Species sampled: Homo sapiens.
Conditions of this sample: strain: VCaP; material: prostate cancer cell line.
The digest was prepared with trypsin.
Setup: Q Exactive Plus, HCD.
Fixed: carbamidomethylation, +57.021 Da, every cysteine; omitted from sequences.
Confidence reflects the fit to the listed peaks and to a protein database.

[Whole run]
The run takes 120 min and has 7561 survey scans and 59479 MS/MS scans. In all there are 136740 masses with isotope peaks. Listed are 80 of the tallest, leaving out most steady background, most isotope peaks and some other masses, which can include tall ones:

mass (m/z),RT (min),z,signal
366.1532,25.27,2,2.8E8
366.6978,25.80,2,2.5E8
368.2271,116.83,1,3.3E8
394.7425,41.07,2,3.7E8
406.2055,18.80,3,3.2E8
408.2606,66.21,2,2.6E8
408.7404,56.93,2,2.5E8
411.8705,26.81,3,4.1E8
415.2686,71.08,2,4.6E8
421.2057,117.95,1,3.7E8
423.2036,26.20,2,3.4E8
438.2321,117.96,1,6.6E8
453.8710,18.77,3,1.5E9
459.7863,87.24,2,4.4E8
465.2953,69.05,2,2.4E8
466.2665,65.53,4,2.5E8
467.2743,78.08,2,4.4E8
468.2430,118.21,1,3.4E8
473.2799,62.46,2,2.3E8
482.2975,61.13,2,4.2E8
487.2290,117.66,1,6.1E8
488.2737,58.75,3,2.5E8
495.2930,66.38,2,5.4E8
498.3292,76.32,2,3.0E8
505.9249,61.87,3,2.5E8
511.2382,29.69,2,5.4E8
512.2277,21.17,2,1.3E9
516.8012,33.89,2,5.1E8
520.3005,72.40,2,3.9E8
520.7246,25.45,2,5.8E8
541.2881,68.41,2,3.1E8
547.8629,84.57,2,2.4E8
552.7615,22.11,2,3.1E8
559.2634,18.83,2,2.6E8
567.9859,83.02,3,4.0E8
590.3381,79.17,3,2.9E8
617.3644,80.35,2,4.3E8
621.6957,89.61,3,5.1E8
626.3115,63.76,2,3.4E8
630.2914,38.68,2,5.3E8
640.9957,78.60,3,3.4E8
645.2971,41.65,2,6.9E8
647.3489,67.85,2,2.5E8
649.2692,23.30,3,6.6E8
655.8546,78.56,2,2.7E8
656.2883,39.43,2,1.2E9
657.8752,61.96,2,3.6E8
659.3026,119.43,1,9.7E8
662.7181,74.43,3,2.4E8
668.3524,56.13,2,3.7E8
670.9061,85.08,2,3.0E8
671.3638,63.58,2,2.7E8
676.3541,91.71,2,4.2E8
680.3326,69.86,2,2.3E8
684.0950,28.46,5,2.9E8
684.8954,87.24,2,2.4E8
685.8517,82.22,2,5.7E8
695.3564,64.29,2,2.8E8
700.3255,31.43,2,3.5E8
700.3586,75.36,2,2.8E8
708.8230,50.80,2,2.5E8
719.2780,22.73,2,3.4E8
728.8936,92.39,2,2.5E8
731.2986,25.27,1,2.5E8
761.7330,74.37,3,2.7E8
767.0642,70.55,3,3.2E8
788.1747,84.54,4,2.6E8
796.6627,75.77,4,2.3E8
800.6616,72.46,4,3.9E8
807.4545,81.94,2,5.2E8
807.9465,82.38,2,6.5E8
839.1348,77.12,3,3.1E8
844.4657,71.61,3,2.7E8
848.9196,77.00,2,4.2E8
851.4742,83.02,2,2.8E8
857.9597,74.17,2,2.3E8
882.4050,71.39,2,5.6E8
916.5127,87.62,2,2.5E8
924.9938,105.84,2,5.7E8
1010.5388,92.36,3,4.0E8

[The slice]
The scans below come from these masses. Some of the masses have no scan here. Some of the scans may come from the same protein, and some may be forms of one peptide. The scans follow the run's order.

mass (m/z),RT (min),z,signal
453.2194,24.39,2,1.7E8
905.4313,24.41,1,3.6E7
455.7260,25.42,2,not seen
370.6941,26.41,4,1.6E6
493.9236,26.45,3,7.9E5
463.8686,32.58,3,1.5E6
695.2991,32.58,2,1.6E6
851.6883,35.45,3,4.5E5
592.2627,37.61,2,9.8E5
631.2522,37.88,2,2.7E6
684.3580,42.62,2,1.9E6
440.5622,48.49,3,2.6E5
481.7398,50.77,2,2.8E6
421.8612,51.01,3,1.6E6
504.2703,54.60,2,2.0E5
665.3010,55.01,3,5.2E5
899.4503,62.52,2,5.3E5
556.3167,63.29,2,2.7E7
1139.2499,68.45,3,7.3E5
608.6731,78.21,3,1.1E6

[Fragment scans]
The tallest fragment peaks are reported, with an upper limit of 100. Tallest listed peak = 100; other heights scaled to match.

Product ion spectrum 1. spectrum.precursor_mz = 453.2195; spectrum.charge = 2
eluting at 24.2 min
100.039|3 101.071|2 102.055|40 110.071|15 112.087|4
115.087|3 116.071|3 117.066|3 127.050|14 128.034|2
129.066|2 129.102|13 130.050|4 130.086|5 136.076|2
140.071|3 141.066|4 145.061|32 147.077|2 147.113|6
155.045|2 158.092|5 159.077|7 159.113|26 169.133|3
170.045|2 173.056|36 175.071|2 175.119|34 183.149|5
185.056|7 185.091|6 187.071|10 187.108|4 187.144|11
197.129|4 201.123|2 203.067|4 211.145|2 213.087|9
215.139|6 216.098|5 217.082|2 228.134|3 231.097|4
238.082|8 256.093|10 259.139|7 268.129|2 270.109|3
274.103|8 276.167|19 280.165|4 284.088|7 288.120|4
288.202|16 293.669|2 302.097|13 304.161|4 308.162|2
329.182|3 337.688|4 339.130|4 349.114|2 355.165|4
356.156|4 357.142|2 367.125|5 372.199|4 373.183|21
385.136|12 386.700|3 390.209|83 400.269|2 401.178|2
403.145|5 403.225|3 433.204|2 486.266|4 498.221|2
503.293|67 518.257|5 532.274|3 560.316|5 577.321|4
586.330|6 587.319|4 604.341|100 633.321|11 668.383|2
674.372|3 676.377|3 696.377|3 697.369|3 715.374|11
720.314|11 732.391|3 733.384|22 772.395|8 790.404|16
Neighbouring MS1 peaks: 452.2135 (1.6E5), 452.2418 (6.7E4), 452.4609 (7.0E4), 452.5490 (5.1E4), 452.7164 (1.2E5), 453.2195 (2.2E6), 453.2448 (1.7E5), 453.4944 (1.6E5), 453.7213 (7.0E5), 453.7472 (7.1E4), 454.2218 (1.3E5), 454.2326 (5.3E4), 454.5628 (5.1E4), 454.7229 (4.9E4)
What each peak is: 175.119 y1; 276.167 y2; 390.209 y3; 503.293 y4; 604.341 y5; 733.384 y6; 790.404 y7; 173.056 b2; 302.097 b3; 403.145 b4; 158.092 y1-NH3; 259.139 y2-NH3; 372.199 y3-H2O; 373.183 y3-NH3; 486.266 y4-NH3; 586.330 y5-H2O; 587.319 y5-NH3; 293.669 y5-H2O(2+); 715.374 y6-H2O; 772.395 y7-H2O; 386.700 y7-H2O(2+); 155.045 b2-H2O; 284.088 b3-H2O; 385.136 b4-H2O; 498.221 b5-H2O; 145.061 a2; 274.103 a3; 159.077 internal GE-CO; 187.071 internal GE; 187.144 internal TI-CO; 197.129 internal TI-H2O; 213.087 internal ET-H2O; 215.139 internal TI; 216.098 internal NT; 228.134 internal IN; 231.097 internal ET; 270.109 internal GET-H2O; 288.120 internal GET; 329.182 internal TIN; 102.055 E immonium; 112.087 R-NH3 immonium
Proposed peptides:
#1 N[+0.9840]GETINTR (confidence 0.99)

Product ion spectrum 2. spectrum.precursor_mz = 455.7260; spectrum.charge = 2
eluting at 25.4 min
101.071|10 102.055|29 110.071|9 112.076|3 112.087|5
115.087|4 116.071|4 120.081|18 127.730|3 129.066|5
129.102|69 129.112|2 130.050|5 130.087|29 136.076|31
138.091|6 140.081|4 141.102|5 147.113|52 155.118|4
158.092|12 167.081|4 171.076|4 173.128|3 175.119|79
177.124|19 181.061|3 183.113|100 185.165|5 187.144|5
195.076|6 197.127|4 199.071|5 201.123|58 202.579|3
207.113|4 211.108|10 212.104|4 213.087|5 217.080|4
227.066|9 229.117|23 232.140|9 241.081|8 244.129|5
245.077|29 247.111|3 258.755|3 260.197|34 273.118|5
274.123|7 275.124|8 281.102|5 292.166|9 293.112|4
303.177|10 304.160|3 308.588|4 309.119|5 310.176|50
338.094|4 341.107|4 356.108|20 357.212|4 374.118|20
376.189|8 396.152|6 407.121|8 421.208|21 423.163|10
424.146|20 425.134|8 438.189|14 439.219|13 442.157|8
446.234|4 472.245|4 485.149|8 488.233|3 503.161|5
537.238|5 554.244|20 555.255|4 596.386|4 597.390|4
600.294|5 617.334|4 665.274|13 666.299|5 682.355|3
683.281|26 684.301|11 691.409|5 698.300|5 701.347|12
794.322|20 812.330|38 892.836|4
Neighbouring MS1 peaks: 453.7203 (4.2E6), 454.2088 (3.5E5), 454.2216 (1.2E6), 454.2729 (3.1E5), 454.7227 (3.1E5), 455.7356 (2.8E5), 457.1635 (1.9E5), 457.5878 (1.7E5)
What each peak is: 147.113 y1; 439.219 y3; 554.244 y4; 683.281 y5; 357.212 b3; 472.245 b4; 129.102 y1-H2O; 130.087 y1-NH3; 421.208 y3-H2O; 665.274 y5-H2O; 102.055 E immonium; 136.076 Y immonium
Proposed peptides:
#1 KVEDYEK (confidence 0.50)
#2 KVEDEYK (confidence 0.35)

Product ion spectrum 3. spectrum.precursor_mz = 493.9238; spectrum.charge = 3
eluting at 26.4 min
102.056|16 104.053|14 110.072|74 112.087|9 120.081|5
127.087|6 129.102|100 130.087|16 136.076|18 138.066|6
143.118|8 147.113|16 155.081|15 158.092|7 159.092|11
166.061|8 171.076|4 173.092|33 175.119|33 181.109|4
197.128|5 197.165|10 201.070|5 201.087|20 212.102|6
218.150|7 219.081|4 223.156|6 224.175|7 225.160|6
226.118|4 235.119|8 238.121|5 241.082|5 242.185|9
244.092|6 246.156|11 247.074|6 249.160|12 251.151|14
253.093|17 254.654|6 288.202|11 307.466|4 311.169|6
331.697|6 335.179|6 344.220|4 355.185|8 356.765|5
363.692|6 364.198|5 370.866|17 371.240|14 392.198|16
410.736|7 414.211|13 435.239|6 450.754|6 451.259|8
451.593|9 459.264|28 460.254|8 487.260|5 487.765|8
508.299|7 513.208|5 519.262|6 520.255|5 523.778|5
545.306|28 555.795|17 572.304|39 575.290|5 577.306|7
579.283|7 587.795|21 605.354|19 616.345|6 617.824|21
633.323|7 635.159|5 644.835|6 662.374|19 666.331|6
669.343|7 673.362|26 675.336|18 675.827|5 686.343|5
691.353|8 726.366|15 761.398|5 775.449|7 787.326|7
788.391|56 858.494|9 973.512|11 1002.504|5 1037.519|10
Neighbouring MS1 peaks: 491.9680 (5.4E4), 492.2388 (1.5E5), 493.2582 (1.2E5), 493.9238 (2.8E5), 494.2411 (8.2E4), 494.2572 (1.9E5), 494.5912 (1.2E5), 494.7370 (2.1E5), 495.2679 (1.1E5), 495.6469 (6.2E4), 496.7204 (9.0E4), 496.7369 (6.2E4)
What each peak is: 175.119 y1; 288.202 y2; 435.239 y3; 572.304 y4; 669.343 y5; 335.179 y5(2+); 726.366 y6; 363.692 y6(2+); 242.185 b2; 158.092 y1-NH3; 371.240 y3-CH4SO; 508.299 y4-CH4SO; 605.354 y5-CH4SO; 662.374 y6-CH4SO; 1037.519 y9-CH4SO; 224.175 b2-H2O; 225.160 b2-NH3; 577.306 b5-CH4SO; 104.053 M immonium; 110.072 H immonium; 112.087 R-NH3 immonium
Proposed peptides:
#1 KLHDM[+15.9949]LGPHM[+15.9949]LR (confidence 0.99)

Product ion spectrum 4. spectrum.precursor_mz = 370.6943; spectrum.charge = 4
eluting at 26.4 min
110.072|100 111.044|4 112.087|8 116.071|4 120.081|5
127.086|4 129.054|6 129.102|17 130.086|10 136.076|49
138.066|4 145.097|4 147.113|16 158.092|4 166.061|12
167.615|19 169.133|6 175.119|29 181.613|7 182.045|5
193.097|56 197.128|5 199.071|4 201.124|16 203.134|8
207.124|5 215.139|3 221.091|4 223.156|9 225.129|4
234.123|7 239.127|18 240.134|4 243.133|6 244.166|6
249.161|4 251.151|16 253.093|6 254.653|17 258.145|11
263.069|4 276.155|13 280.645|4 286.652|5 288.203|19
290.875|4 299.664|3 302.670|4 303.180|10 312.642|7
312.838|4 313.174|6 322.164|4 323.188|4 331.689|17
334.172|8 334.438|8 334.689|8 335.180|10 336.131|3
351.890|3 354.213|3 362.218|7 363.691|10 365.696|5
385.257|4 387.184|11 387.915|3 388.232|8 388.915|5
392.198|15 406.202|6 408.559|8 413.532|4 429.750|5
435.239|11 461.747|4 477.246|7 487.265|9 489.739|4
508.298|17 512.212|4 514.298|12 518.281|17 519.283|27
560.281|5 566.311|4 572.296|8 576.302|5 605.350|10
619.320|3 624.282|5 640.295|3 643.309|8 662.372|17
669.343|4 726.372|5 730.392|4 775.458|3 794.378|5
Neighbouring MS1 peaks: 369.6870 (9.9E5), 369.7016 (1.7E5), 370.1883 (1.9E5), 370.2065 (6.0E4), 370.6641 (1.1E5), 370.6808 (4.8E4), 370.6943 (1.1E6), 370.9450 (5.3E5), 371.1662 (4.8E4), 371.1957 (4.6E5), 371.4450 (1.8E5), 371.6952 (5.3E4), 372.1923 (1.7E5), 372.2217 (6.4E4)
The same neutral mass as scan 3, at another charge and at about the same time. The peaks in common include scan 3's y1, y2, y3, y4, y5, y5(2+), y6 and y6(2+).
What each peak is: 175.119 y1; 288.203 y2; 435.239 y3; 572.296 y4; 286.652 y4(2+); 669.343 y5; 335.180 y5(2+); 726.372 y6; 363.691 y6(2+); 413.532 y10(3+); 127.086 b3(3+); 158.092 y1-NH3; 508.298 y4-CH4SO; 254.653 y4-CH4SO(2+); 605.350 y5-CH4SO; 303.180 y5-CH4SO(2+); 662.372 y6-CH4SO; 331.689 y6-CH4SO(2+); 775.458 y7-CH4SO; 362.218 b3-NH3; 181.613 b3-NH3(2+); 477.246 b4-NH3; 239.127 b4-NH3(2+); 624.282 b5-NH3; 312.642 b5-NH3(2+); 794.378 b7-NH3; 110.072 H immonium; 112.087 R-NH3 immonium
Proposed peptides:
#1 KLHDM[+15.9949]LGPHM[+15.9949]LR (confidence 0.99)

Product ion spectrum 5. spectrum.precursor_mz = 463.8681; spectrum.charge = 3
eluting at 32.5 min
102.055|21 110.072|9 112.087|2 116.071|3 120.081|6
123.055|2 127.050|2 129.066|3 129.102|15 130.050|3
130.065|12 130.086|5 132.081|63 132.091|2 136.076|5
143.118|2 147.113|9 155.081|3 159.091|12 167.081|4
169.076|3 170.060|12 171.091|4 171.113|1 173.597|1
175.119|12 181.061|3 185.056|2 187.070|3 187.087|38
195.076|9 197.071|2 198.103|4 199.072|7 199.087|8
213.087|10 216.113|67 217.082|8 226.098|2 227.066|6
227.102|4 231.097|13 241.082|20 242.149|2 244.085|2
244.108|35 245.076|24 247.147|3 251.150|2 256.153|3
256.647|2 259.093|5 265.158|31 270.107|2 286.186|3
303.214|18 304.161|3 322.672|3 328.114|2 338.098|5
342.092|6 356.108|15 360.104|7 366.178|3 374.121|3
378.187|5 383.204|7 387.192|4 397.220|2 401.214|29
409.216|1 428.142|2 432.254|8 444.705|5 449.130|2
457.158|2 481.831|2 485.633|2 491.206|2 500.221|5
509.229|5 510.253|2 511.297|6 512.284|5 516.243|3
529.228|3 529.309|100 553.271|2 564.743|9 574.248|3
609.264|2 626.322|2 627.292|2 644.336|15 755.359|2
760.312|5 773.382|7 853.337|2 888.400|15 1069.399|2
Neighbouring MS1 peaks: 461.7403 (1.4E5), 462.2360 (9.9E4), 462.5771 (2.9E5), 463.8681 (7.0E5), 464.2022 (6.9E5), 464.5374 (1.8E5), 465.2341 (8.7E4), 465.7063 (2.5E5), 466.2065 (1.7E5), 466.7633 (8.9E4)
What each peak is: 147.113 y1; 303.214 y2; 432.254 y3; 529.309 y4; 265.158 y4(2+); 644.336 y5; 322.672 y5(2+); 773.382 y6; 387.192 y6(2+); 888.400 y7; 444.705 y7(2+); 509.229 y8(2+); 244.108 b2; 129.102 y1-H2O; 130.086 y1-NH3; 286.186 y2-NH3; 511.297 y4-H2O; 512.284 y4-NH3; 256.153 y4-H2O(2+); 256.647 y4-NH3(2+); 626.322 y5-H2O; 378.187 y6-H2O(2+); 500.221 y8-H2O(2+); 564.743 y9-H2O(2+); 226.098 b2-H2O; 216.113 a2; 213.087 internal DP; 217.082 internal ED-CO; 227.066 internal ED-H2O; 227.102 internal PE; 231.097 internal EE-CO; 241.082 internal EE-H2O; 245.076 internal ED; 259.093 internal EE; 342.092 internal DED-H2O; 356.108 internal EED-H2O; 360.104 internal DED; 374.121 internal EED; 383.204 internal PER; 457.158 internal DEDP; 102.055 E immonium; 112.087 R-NH3 immonium; 159.091 W immonium
Proposed peptides:
#1 GWEEDEDPERK (confidence 0.99)

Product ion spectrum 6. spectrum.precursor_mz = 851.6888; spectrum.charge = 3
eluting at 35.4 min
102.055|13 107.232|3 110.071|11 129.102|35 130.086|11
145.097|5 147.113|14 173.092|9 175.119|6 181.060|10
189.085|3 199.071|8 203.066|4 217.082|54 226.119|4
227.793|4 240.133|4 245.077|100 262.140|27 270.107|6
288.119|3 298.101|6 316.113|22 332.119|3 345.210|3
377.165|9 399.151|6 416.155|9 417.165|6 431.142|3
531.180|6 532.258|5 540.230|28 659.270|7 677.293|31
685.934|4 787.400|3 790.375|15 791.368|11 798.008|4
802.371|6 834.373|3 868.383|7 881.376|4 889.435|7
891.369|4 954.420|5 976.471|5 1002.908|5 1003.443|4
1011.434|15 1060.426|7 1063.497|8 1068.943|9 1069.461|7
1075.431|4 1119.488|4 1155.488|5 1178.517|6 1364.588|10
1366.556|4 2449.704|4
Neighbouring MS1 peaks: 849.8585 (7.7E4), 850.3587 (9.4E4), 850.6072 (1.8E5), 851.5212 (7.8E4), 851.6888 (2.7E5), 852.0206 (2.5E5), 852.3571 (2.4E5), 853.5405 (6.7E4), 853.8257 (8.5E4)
What each peak is: 147.113 y1; 262.140 y2; 377.165 y3; 189.085 y3(2+); 540.230 y4; 677.293 y5; 790.375 y6; 889.435 y7; 976.471 y8; 1063.497 y9; 532.258 y9(2+); 1178.517 y10; 1364.588 y12; 868.383 y15(2+); 954.420 y17(2+); 1011.434 y19(2+); 1068.943 y20(2+); 1119.488 y21(2+); 245.077 b2; 316.113 b3; 417.165 b4; 1060.426 b11; 129.102 y1-H2O; 130.086 y1-NH3; 659.270 y5-H2O; 802.371 y14-H2O(2+); 1002.908 y19-NH3(2+); 298.101 b3-H2O; 399.151 b4-H2O; 217.082 a2; 288.119 a3; 145.097 internal AT-CO; 173.092 internal AT; 203.066 internal DS; 416.155 internal HYD; 431.142 internal EGED; 531.180 internal HYDD; 102.055 E immonium; 110.071 H immonium
Proposed peptides:
#1 DEATDGGGDNKEGEDSSVIHYDDK (confidence 0.99)

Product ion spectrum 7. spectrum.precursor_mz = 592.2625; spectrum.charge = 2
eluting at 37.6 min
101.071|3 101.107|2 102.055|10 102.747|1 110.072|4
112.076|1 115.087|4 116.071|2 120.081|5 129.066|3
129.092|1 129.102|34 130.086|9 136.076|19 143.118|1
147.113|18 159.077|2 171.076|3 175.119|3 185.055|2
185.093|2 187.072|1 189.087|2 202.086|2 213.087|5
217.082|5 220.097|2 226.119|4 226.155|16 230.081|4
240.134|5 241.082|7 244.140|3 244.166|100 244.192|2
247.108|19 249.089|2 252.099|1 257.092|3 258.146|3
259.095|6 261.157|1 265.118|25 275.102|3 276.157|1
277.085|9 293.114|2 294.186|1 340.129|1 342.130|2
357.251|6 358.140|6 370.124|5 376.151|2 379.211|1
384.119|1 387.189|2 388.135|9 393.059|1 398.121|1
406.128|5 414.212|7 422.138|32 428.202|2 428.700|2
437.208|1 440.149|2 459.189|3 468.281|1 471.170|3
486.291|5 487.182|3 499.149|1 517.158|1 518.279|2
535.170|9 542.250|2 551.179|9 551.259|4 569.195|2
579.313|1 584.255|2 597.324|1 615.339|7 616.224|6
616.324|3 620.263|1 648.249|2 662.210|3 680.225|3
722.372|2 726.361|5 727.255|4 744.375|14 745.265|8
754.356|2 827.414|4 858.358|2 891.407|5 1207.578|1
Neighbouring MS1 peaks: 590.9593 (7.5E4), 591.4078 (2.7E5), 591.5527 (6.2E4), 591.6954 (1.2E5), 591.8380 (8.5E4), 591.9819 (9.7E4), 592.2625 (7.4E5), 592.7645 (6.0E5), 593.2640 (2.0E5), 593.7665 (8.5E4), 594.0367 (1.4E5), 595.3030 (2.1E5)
What each peak is: 147.113 y1; 244.166 y2; 357.251 y3; 486.291 y4; 615.339 y5; 744.375 y6; 891.407 y7; 293.114 b2; 440.149 b3; 569.195 b4; 129.102 y1-H2O; 130.086 y1-NH3; 226.155 y2-H2O; 468.281 y4-H2O; 597.324 y5-H2O; 726.361 y6-H2O; 827.414 y7-CH4SO; 437.208 y7-H2O(2+); 275.102 b2-H2O; 376.151 b3-CH4SO; 422.138 b3-H2O; 551.179 b4-H2O; 680.225 b5-H2O; 102.055 a1; 265.118 a2; 249.089 internal M[+15.9949]E-CO; 277.085 internal M[+15.9949]E; 370.124 internal EEE-H2O; 388.135 internal EEE; 406.128 internal M[+15.9949]EE; 535.170 internal M[+15.9949]EEE; 101.107 K immonium; 136.076 Y immonium
Proposed peptides:
#1 EYM[+15.9949]EEEIPK (confidence 0.99)

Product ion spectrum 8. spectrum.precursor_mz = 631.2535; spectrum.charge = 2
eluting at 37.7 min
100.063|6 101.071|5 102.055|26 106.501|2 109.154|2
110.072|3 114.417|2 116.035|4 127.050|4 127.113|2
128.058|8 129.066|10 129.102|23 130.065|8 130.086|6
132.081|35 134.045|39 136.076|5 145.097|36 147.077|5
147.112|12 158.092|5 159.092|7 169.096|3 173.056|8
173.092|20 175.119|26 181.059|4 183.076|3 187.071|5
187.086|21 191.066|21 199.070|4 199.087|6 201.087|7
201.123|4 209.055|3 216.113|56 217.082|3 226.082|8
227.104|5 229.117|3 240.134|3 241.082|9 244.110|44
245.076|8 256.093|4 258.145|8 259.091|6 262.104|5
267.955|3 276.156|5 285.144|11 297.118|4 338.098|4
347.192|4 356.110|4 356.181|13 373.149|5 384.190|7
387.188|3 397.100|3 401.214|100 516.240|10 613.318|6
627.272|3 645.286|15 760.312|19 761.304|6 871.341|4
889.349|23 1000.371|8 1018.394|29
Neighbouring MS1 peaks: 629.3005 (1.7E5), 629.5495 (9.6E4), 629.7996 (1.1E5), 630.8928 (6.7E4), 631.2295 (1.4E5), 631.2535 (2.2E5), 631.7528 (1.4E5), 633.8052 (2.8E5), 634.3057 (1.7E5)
Relative to scan 5, this peptide measures about 128.09 Da lighter. The peaks in common include scan 5's b2. Shifted by that mass: scan 5's y2 to 175.119 (y1 here), y4 to 401.214 (y3 here), y5 to 516.240 (y4 here), y6 to 645.286 (y5 here), y7 to 760.312 (y6 here).
What each peak is: 175.119 y1; 401.214 y3; 516.240 y4; 645.286 y5; 760.312 y6; 889.349 y7; 1018.394 y8; 244.110 b2; 373.149 b3; 158.092 y1-NH3; 384.190 y3-NH3; 627.272 y5-H2O; 871.341 y7-H2O; 1000.371 y8-H2O; 216.113 a2; 217.082 internal ED-CO; 227.104 internal PE; 241.082 internal EE-H2O; 245.076 internal ED; 259.091 internal EE; 102.055 E immonium; 159.092 W immonium
Proposed peptides:
#1 GWEEDEDPER (confidence 0.99)

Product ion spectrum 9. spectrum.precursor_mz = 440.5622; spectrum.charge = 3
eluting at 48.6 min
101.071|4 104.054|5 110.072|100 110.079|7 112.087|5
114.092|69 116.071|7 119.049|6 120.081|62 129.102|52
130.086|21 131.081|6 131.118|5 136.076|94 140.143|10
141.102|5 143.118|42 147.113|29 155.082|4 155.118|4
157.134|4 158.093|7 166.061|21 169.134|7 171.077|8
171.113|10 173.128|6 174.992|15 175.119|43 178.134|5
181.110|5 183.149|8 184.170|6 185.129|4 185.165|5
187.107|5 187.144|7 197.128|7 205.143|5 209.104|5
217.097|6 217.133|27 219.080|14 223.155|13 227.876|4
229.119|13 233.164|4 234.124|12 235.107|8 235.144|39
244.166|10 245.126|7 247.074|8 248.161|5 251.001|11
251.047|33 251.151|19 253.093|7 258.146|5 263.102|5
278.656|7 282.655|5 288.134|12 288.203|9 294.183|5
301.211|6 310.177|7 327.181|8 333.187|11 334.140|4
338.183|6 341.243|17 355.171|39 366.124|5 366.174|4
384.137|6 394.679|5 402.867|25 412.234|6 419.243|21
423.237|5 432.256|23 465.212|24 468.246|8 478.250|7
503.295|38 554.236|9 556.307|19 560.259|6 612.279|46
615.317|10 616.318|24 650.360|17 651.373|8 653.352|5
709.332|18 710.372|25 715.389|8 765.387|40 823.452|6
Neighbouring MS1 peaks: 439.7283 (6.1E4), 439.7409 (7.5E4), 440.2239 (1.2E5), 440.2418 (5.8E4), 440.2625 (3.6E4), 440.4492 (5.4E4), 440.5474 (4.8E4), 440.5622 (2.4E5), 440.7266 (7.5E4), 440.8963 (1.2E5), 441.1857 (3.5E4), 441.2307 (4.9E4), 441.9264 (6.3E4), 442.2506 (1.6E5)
What each peak is: 175.119 y1; 288.203 y2; 419.243 y3; 556.307 y4; 278.656 y4(2+); 653.352 y5; 327.181 y5(2+); 710.372 y6; 823.452 y7; 412.234 y7(2+); 402.867 y10(3+); 251.151 b2; 366.174 b3; 158.093 y1-NH3; 223.155 a2; 338.183 a3; 104.054 M immonium; 110.072 H immonium; 112.087 R-NH3 immonium
Proposed peptides:
#1 LHDMLGPHMLR (confidence 0.99)

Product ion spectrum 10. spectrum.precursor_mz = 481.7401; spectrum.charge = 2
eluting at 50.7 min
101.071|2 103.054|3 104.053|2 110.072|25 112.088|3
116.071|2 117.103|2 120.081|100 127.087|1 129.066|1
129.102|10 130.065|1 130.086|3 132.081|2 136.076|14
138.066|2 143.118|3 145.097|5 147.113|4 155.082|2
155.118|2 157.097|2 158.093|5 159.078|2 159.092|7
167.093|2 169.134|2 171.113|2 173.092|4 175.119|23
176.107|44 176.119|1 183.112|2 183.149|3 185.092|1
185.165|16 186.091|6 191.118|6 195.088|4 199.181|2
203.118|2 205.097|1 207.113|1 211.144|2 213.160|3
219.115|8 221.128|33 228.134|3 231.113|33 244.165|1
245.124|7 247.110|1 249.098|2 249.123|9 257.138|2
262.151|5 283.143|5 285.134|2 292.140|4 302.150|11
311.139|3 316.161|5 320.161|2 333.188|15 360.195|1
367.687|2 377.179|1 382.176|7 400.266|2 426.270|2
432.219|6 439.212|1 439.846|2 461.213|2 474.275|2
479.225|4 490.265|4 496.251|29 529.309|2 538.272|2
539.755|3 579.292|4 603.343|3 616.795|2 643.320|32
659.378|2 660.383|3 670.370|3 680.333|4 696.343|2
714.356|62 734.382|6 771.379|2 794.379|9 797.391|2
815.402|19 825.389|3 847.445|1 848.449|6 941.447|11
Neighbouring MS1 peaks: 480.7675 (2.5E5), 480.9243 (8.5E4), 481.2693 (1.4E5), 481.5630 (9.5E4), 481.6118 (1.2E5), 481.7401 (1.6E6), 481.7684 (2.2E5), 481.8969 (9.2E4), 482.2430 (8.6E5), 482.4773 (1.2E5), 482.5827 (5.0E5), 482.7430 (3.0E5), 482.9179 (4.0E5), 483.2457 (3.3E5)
What each peak is: 175.119 y1; 262.151 y2; 333.188 y3; 496.251 y4; 643.320 y5; 714.356 y6; 815.402 y7; 249.123 b2; 320.161 b3; 158.093 y1-NH3; 245.124 y2-NH3; 316.161 y3-NH3; 479.225 y4-NH3; 696.343 y6-H2O; 797.391 y7-H2O; 231.113 b2-H2O; 302.150 b3-H2O; 221.128 a2; 145.097 internal TA-CO; 155.082 internal TA-H2O; 159.078 internal AS; 173.092 internal TA; 191.118 internal AF-CO; 219.115 internal AF; 283.143 internal FY-CO; 311.139 internal FY; 382.176 internal AFY; 112.088 R-NH3 immonium; 120.081 F immonium; 136.076 Y immonium
Proposed peptides:
#1 FTAFYASR (confidence 0.99)
Likely interfering peptide: VLPGHFNTFGAER/3 at m/z 482.25, with 213.160 b2; 432.219 y4; 579.292 y5; 680.333 y6; 794.379 y7; 941.447 y8

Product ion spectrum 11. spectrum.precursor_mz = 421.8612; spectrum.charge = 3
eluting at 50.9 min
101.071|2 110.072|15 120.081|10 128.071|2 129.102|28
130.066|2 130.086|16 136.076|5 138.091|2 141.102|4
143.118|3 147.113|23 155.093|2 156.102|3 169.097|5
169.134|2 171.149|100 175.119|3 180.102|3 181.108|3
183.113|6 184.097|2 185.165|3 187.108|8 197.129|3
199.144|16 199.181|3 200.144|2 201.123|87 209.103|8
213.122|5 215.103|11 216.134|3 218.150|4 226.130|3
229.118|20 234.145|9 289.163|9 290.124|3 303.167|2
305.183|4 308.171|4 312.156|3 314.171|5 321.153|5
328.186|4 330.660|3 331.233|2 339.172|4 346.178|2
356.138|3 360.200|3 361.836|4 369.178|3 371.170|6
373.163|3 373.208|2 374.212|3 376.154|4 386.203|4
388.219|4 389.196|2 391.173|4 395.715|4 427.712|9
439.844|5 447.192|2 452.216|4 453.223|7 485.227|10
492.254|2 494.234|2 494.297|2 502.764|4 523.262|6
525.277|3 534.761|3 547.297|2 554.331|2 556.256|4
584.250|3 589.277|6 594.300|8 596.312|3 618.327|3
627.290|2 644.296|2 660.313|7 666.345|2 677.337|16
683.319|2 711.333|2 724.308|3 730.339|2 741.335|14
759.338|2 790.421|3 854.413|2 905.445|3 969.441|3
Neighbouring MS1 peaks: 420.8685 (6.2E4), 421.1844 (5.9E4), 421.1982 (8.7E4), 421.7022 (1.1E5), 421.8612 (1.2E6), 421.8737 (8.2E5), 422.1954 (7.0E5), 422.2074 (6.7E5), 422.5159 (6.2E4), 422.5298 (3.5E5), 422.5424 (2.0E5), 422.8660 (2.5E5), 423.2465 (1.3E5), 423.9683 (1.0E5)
What each peak is: 147.113 y1; 741.335 y6; 371.170 y6(2+); 969.441 y8; 485.227 y8(2+); 523.262 b4; 129.102 y1-H2O; 130.086 y1-NH3; 724.308 y6-NH3; 120.081 F immonium
Proposed peptides:
#1 FFEVFDNSMK (confidence 0.70)

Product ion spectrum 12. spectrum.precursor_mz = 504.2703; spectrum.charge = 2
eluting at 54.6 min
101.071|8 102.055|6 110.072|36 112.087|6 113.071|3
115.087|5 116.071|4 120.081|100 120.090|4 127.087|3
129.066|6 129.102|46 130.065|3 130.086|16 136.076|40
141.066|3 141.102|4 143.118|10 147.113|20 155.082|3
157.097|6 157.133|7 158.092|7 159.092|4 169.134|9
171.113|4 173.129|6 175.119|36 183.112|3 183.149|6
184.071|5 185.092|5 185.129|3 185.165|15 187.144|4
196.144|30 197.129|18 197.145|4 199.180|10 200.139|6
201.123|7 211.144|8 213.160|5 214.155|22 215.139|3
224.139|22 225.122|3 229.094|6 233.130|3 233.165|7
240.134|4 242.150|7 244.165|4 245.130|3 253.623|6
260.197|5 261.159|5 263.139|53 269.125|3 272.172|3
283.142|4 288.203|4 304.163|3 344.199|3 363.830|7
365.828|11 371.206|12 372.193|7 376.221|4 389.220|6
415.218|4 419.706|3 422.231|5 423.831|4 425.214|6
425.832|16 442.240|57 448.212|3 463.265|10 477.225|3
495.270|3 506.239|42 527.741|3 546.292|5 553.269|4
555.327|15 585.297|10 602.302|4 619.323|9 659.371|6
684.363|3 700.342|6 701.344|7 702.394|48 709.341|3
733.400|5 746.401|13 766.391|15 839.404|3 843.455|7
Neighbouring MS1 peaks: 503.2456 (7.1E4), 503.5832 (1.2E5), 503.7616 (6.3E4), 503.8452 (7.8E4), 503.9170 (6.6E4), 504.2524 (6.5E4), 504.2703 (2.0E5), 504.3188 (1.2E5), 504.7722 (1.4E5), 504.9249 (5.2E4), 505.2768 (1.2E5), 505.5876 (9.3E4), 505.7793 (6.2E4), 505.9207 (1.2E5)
What each peak is: 175.119 y1; 506.239 y4; 253.623 y4(2+); 619.323 y5; 766.391 y6; 242.150 b2; 389.220 b3; 158.092 y1-NH3; 442.240 y4-CH4SO; 555.327 y5-CH4SO; 602.302 y5-NH3; 702.394 y6-CH4SO; 224.139 b2-H2O; 225.122 b2-NH3; 371.206 b3-H2O; 372.193 b3-NH3; 101.071 a1; 214.155 a2; 495.270 prec-H2O(2+); 112.087 R-NH3 immonium; 120.081 F immonium
Proposed peptides:
#1 QLFLPSM[+15.9949]R (confidence 0.98)

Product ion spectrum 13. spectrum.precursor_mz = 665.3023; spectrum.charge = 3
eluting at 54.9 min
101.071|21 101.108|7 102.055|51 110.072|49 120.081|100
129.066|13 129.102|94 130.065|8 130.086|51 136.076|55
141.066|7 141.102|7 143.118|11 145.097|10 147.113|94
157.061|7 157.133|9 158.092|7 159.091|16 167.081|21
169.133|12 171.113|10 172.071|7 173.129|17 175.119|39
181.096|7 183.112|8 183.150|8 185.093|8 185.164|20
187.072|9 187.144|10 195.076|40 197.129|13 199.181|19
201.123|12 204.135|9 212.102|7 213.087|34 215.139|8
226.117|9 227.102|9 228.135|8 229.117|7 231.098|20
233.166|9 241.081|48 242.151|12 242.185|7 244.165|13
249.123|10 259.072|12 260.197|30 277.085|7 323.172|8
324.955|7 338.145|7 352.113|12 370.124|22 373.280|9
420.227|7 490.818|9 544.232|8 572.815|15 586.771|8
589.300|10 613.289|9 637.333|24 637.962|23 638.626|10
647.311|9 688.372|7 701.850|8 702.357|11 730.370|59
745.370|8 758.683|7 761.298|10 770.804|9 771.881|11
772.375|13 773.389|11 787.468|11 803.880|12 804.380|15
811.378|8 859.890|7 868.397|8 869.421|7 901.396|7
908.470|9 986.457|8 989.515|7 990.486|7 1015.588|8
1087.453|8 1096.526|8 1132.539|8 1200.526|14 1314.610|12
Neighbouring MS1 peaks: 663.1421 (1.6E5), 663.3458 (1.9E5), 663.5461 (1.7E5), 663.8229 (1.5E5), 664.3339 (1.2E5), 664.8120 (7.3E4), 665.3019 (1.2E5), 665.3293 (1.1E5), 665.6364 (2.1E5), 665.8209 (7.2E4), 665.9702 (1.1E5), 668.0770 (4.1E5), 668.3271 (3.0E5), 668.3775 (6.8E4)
What each peak is: 147.113 y1; 260.197 y2; 373.280 y3; 187.144 y3(2+); 787.468 y6; 1015.588 y8; 572.815 y9(2+); 637.333 y10(2+); 701.850 y11(2+); 730.370 y12(2+); 803.880 y13(2+); 868.397 y14(2+); 129.102 y1-H2O; 130.086 y1-NH3; 242.185 y2-H2O; 771.881 y13-CH4SO(2+); 859.890 y14-NH3(2+); 241.081 b2-H2O; 370.124 b3-H2O; 102.055 a1; 231.098 a2; 101.108 K immonium; 702.357 y11(2+) iso1; 804.380 y13(2+) iso1
Proposed peptides:
#1 EEEM[+15.9949]GEEEEVEREIIK (confidence 0.99)

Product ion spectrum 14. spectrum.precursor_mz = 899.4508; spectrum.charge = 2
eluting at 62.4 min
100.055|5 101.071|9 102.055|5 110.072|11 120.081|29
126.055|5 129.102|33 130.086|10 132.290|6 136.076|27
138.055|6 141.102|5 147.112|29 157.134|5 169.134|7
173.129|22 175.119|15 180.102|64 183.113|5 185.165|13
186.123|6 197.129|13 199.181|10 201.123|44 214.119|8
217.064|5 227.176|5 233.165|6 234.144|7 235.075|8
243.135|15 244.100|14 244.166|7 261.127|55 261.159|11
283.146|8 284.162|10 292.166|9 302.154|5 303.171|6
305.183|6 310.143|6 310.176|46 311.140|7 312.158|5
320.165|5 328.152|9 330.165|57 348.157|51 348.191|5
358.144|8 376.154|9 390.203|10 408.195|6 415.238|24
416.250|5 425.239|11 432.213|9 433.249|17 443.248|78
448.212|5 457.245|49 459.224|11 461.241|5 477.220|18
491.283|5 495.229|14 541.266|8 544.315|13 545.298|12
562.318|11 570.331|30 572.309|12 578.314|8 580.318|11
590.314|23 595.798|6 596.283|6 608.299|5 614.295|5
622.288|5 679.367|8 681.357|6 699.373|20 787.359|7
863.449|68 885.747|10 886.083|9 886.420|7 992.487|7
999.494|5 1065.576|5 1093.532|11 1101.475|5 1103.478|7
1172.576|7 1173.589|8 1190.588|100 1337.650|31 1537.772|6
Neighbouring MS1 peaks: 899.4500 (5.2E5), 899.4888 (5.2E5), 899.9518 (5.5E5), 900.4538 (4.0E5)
What each peak is: 147.112 y1; 234.144 y2; 305.183 y3; 491.283 y5; 578.314 y6; 679.367 y7; 863.449 y9; 992.487 y10; 1093.532 y11; 1190.588 y12; 595.798 y12(2+); 1337.650 y13; 1537.772 y15; 261.127 b2; 348.157 b3; 461.241 b4; 129.102 y1-H2O; 130.086 y1-NH3; 1172.576 y12-H2O; 197.129 b2-CH4SO; 284.162 b3-CH4SO; 544.315 b5-CH4SO; 320.165 a3; 433.249 a4; 328.152 internal PTE; 348.191 internal SIF; 495.229 internal M[+15.9949]SIF; 102.055 E immonium; 120.081 F immonium; 1173.589 y12-H2O iso1
Proposed peptides:
#1 LM[+15.9949]SIFPTEPSTSSVASK (confidence 0.99)

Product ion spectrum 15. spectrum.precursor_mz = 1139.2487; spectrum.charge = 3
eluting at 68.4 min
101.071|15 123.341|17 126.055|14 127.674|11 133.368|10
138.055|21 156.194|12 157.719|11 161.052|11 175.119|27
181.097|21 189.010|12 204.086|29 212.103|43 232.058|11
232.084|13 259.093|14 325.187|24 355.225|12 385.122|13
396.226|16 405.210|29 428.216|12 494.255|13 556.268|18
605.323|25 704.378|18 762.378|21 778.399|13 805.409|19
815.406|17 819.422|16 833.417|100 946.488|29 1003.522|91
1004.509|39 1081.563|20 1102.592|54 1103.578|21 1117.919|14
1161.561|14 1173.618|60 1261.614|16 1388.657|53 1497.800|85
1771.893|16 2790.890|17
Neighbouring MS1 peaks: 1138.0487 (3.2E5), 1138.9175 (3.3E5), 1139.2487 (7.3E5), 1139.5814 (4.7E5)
What each peak is: none
Proposed peptides: none found

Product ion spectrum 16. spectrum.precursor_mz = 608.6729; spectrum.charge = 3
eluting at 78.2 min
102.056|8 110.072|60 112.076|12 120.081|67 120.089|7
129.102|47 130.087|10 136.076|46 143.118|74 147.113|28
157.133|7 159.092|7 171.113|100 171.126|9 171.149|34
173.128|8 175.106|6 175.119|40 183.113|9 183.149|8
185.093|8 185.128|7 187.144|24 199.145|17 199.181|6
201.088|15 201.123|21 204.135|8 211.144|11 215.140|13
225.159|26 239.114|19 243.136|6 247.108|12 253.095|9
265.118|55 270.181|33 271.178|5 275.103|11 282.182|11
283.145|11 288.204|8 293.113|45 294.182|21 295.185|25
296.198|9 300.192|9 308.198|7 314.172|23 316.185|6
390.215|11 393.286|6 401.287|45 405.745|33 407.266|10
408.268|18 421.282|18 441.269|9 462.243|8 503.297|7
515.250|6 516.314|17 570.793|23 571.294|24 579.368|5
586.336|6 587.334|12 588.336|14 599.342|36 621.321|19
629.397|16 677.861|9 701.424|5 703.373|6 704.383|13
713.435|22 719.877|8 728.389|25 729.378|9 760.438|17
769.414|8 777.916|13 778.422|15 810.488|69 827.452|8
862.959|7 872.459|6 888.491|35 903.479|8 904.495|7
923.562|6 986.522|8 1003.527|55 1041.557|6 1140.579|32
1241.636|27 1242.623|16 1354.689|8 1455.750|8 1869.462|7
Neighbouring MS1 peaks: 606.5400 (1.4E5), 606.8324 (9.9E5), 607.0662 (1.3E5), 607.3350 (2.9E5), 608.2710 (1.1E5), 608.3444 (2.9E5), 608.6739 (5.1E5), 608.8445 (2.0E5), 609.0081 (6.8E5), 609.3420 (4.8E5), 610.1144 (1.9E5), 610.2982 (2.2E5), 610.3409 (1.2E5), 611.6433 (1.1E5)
What each peak is: 175.119 y1; 288.204 y2; 401.287 y3; 516.314 y4; 629.397 y5; 760.438 y6; 888.491 y7; 1003.527 y8; 1140.579 y9; 570.793 y9(2+); 1241.636 y10; 621.321 y10(2+); 1354.689 y11; 677.861 y11(2+); 1455.750 y12; 728.389 y12(2+); 777.916 y13(2+); 827.452 y14(2+); 862.959 y15(2+); 171.113 b2; 270.181 b3; 271.178 y2-NH3; 719.877 y12-NH3(2+); 769.414 y13-NH3(2+); 703.373 b13-H2O(2+); 143.118 a2; 282.182 internal VVT-H2O; 300.192 internal VVT; 316.185 internal TLT; 110.072 H immonium; 571.294 y9(2+) iso1; 778.422 y13(2+) iso1
Proposed peptides:
#1 VAVVTLTHDQMIDLLR (confidence 0.99)

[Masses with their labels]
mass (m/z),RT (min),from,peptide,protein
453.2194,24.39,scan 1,N[+0.9840]GETINTR,CUL1
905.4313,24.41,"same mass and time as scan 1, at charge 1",N[+0.9840]GETINTR,CUL1
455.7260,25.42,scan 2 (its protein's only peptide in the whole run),KVEDYEK (only a guess),"DRC1, if the peptide is right (rests on one peptide)"
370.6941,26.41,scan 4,KLHDM[+15.9949]LGPHM[+15.9949]LR,CHD4
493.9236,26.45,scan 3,KLHDM[+15.9949]LGPHM[+15.9949]LR,CHD4
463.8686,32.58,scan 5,GWEEDEDPERK,SART1
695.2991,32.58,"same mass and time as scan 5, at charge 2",GWEEDEDPERK,SART1
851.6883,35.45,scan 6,DEATDGGGDNKEGEDSSVIHYDDK,CHD4
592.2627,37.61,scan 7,EYM[+15.9949]EEEIPK,TRRAP
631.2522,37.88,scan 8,GWEEDEDPER,SART1
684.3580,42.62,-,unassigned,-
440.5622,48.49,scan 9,LHDMLGPHMLR,CHD4
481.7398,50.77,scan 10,FTAFYASR,CUL1
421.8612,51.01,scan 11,FFEVFDNSMK (uncertain),"TRRAP, if the peptide is right"
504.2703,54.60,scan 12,QLFLPSM[+15.9949]R,RABIF
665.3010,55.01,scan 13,EEEM[+15.9949]GEEEEVEREIIK,CHD4
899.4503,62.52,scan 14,LM[+15.9949]SIFPTEPSTSSVASK,TRRAP
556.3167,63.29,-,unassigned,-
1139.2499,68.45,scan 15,unassigned,-
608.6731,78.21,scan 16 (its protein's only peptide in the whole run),VAVVTLTHDQMIDLLR,SIPA1L3 (rests on one peptide)

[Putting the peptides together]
- Scans 1 and 10: 2 peptides of Cullin-1 (CUL1, Q13616). These scans cover residues 192-199 and 566-573 of its 776 residues.
- Scans 3, 4, 6, 9 and 13: 4 peptides of Chromodomain-helicase-DNA-binding protein 4 (CHD4, Q14839). These scans cover residues 945-956, 1229-1252 and 1289-1304 of its 1912 residues.
- Scans 5 and 8: 2 peptides of U4/U6.U5 tri-snRNP-associated protein 1 (SART1, O43290). These scans cover residues 538-548 of its 800 residues.
- Scans 7 and 14: 2 peptides of Transformation/transcription domain-associated protein (TRRAP, Q9Y4A5). These scans cover residues 1734-1742 and 2219-2235 of its 3859 residues. Scan 11 may belong here too.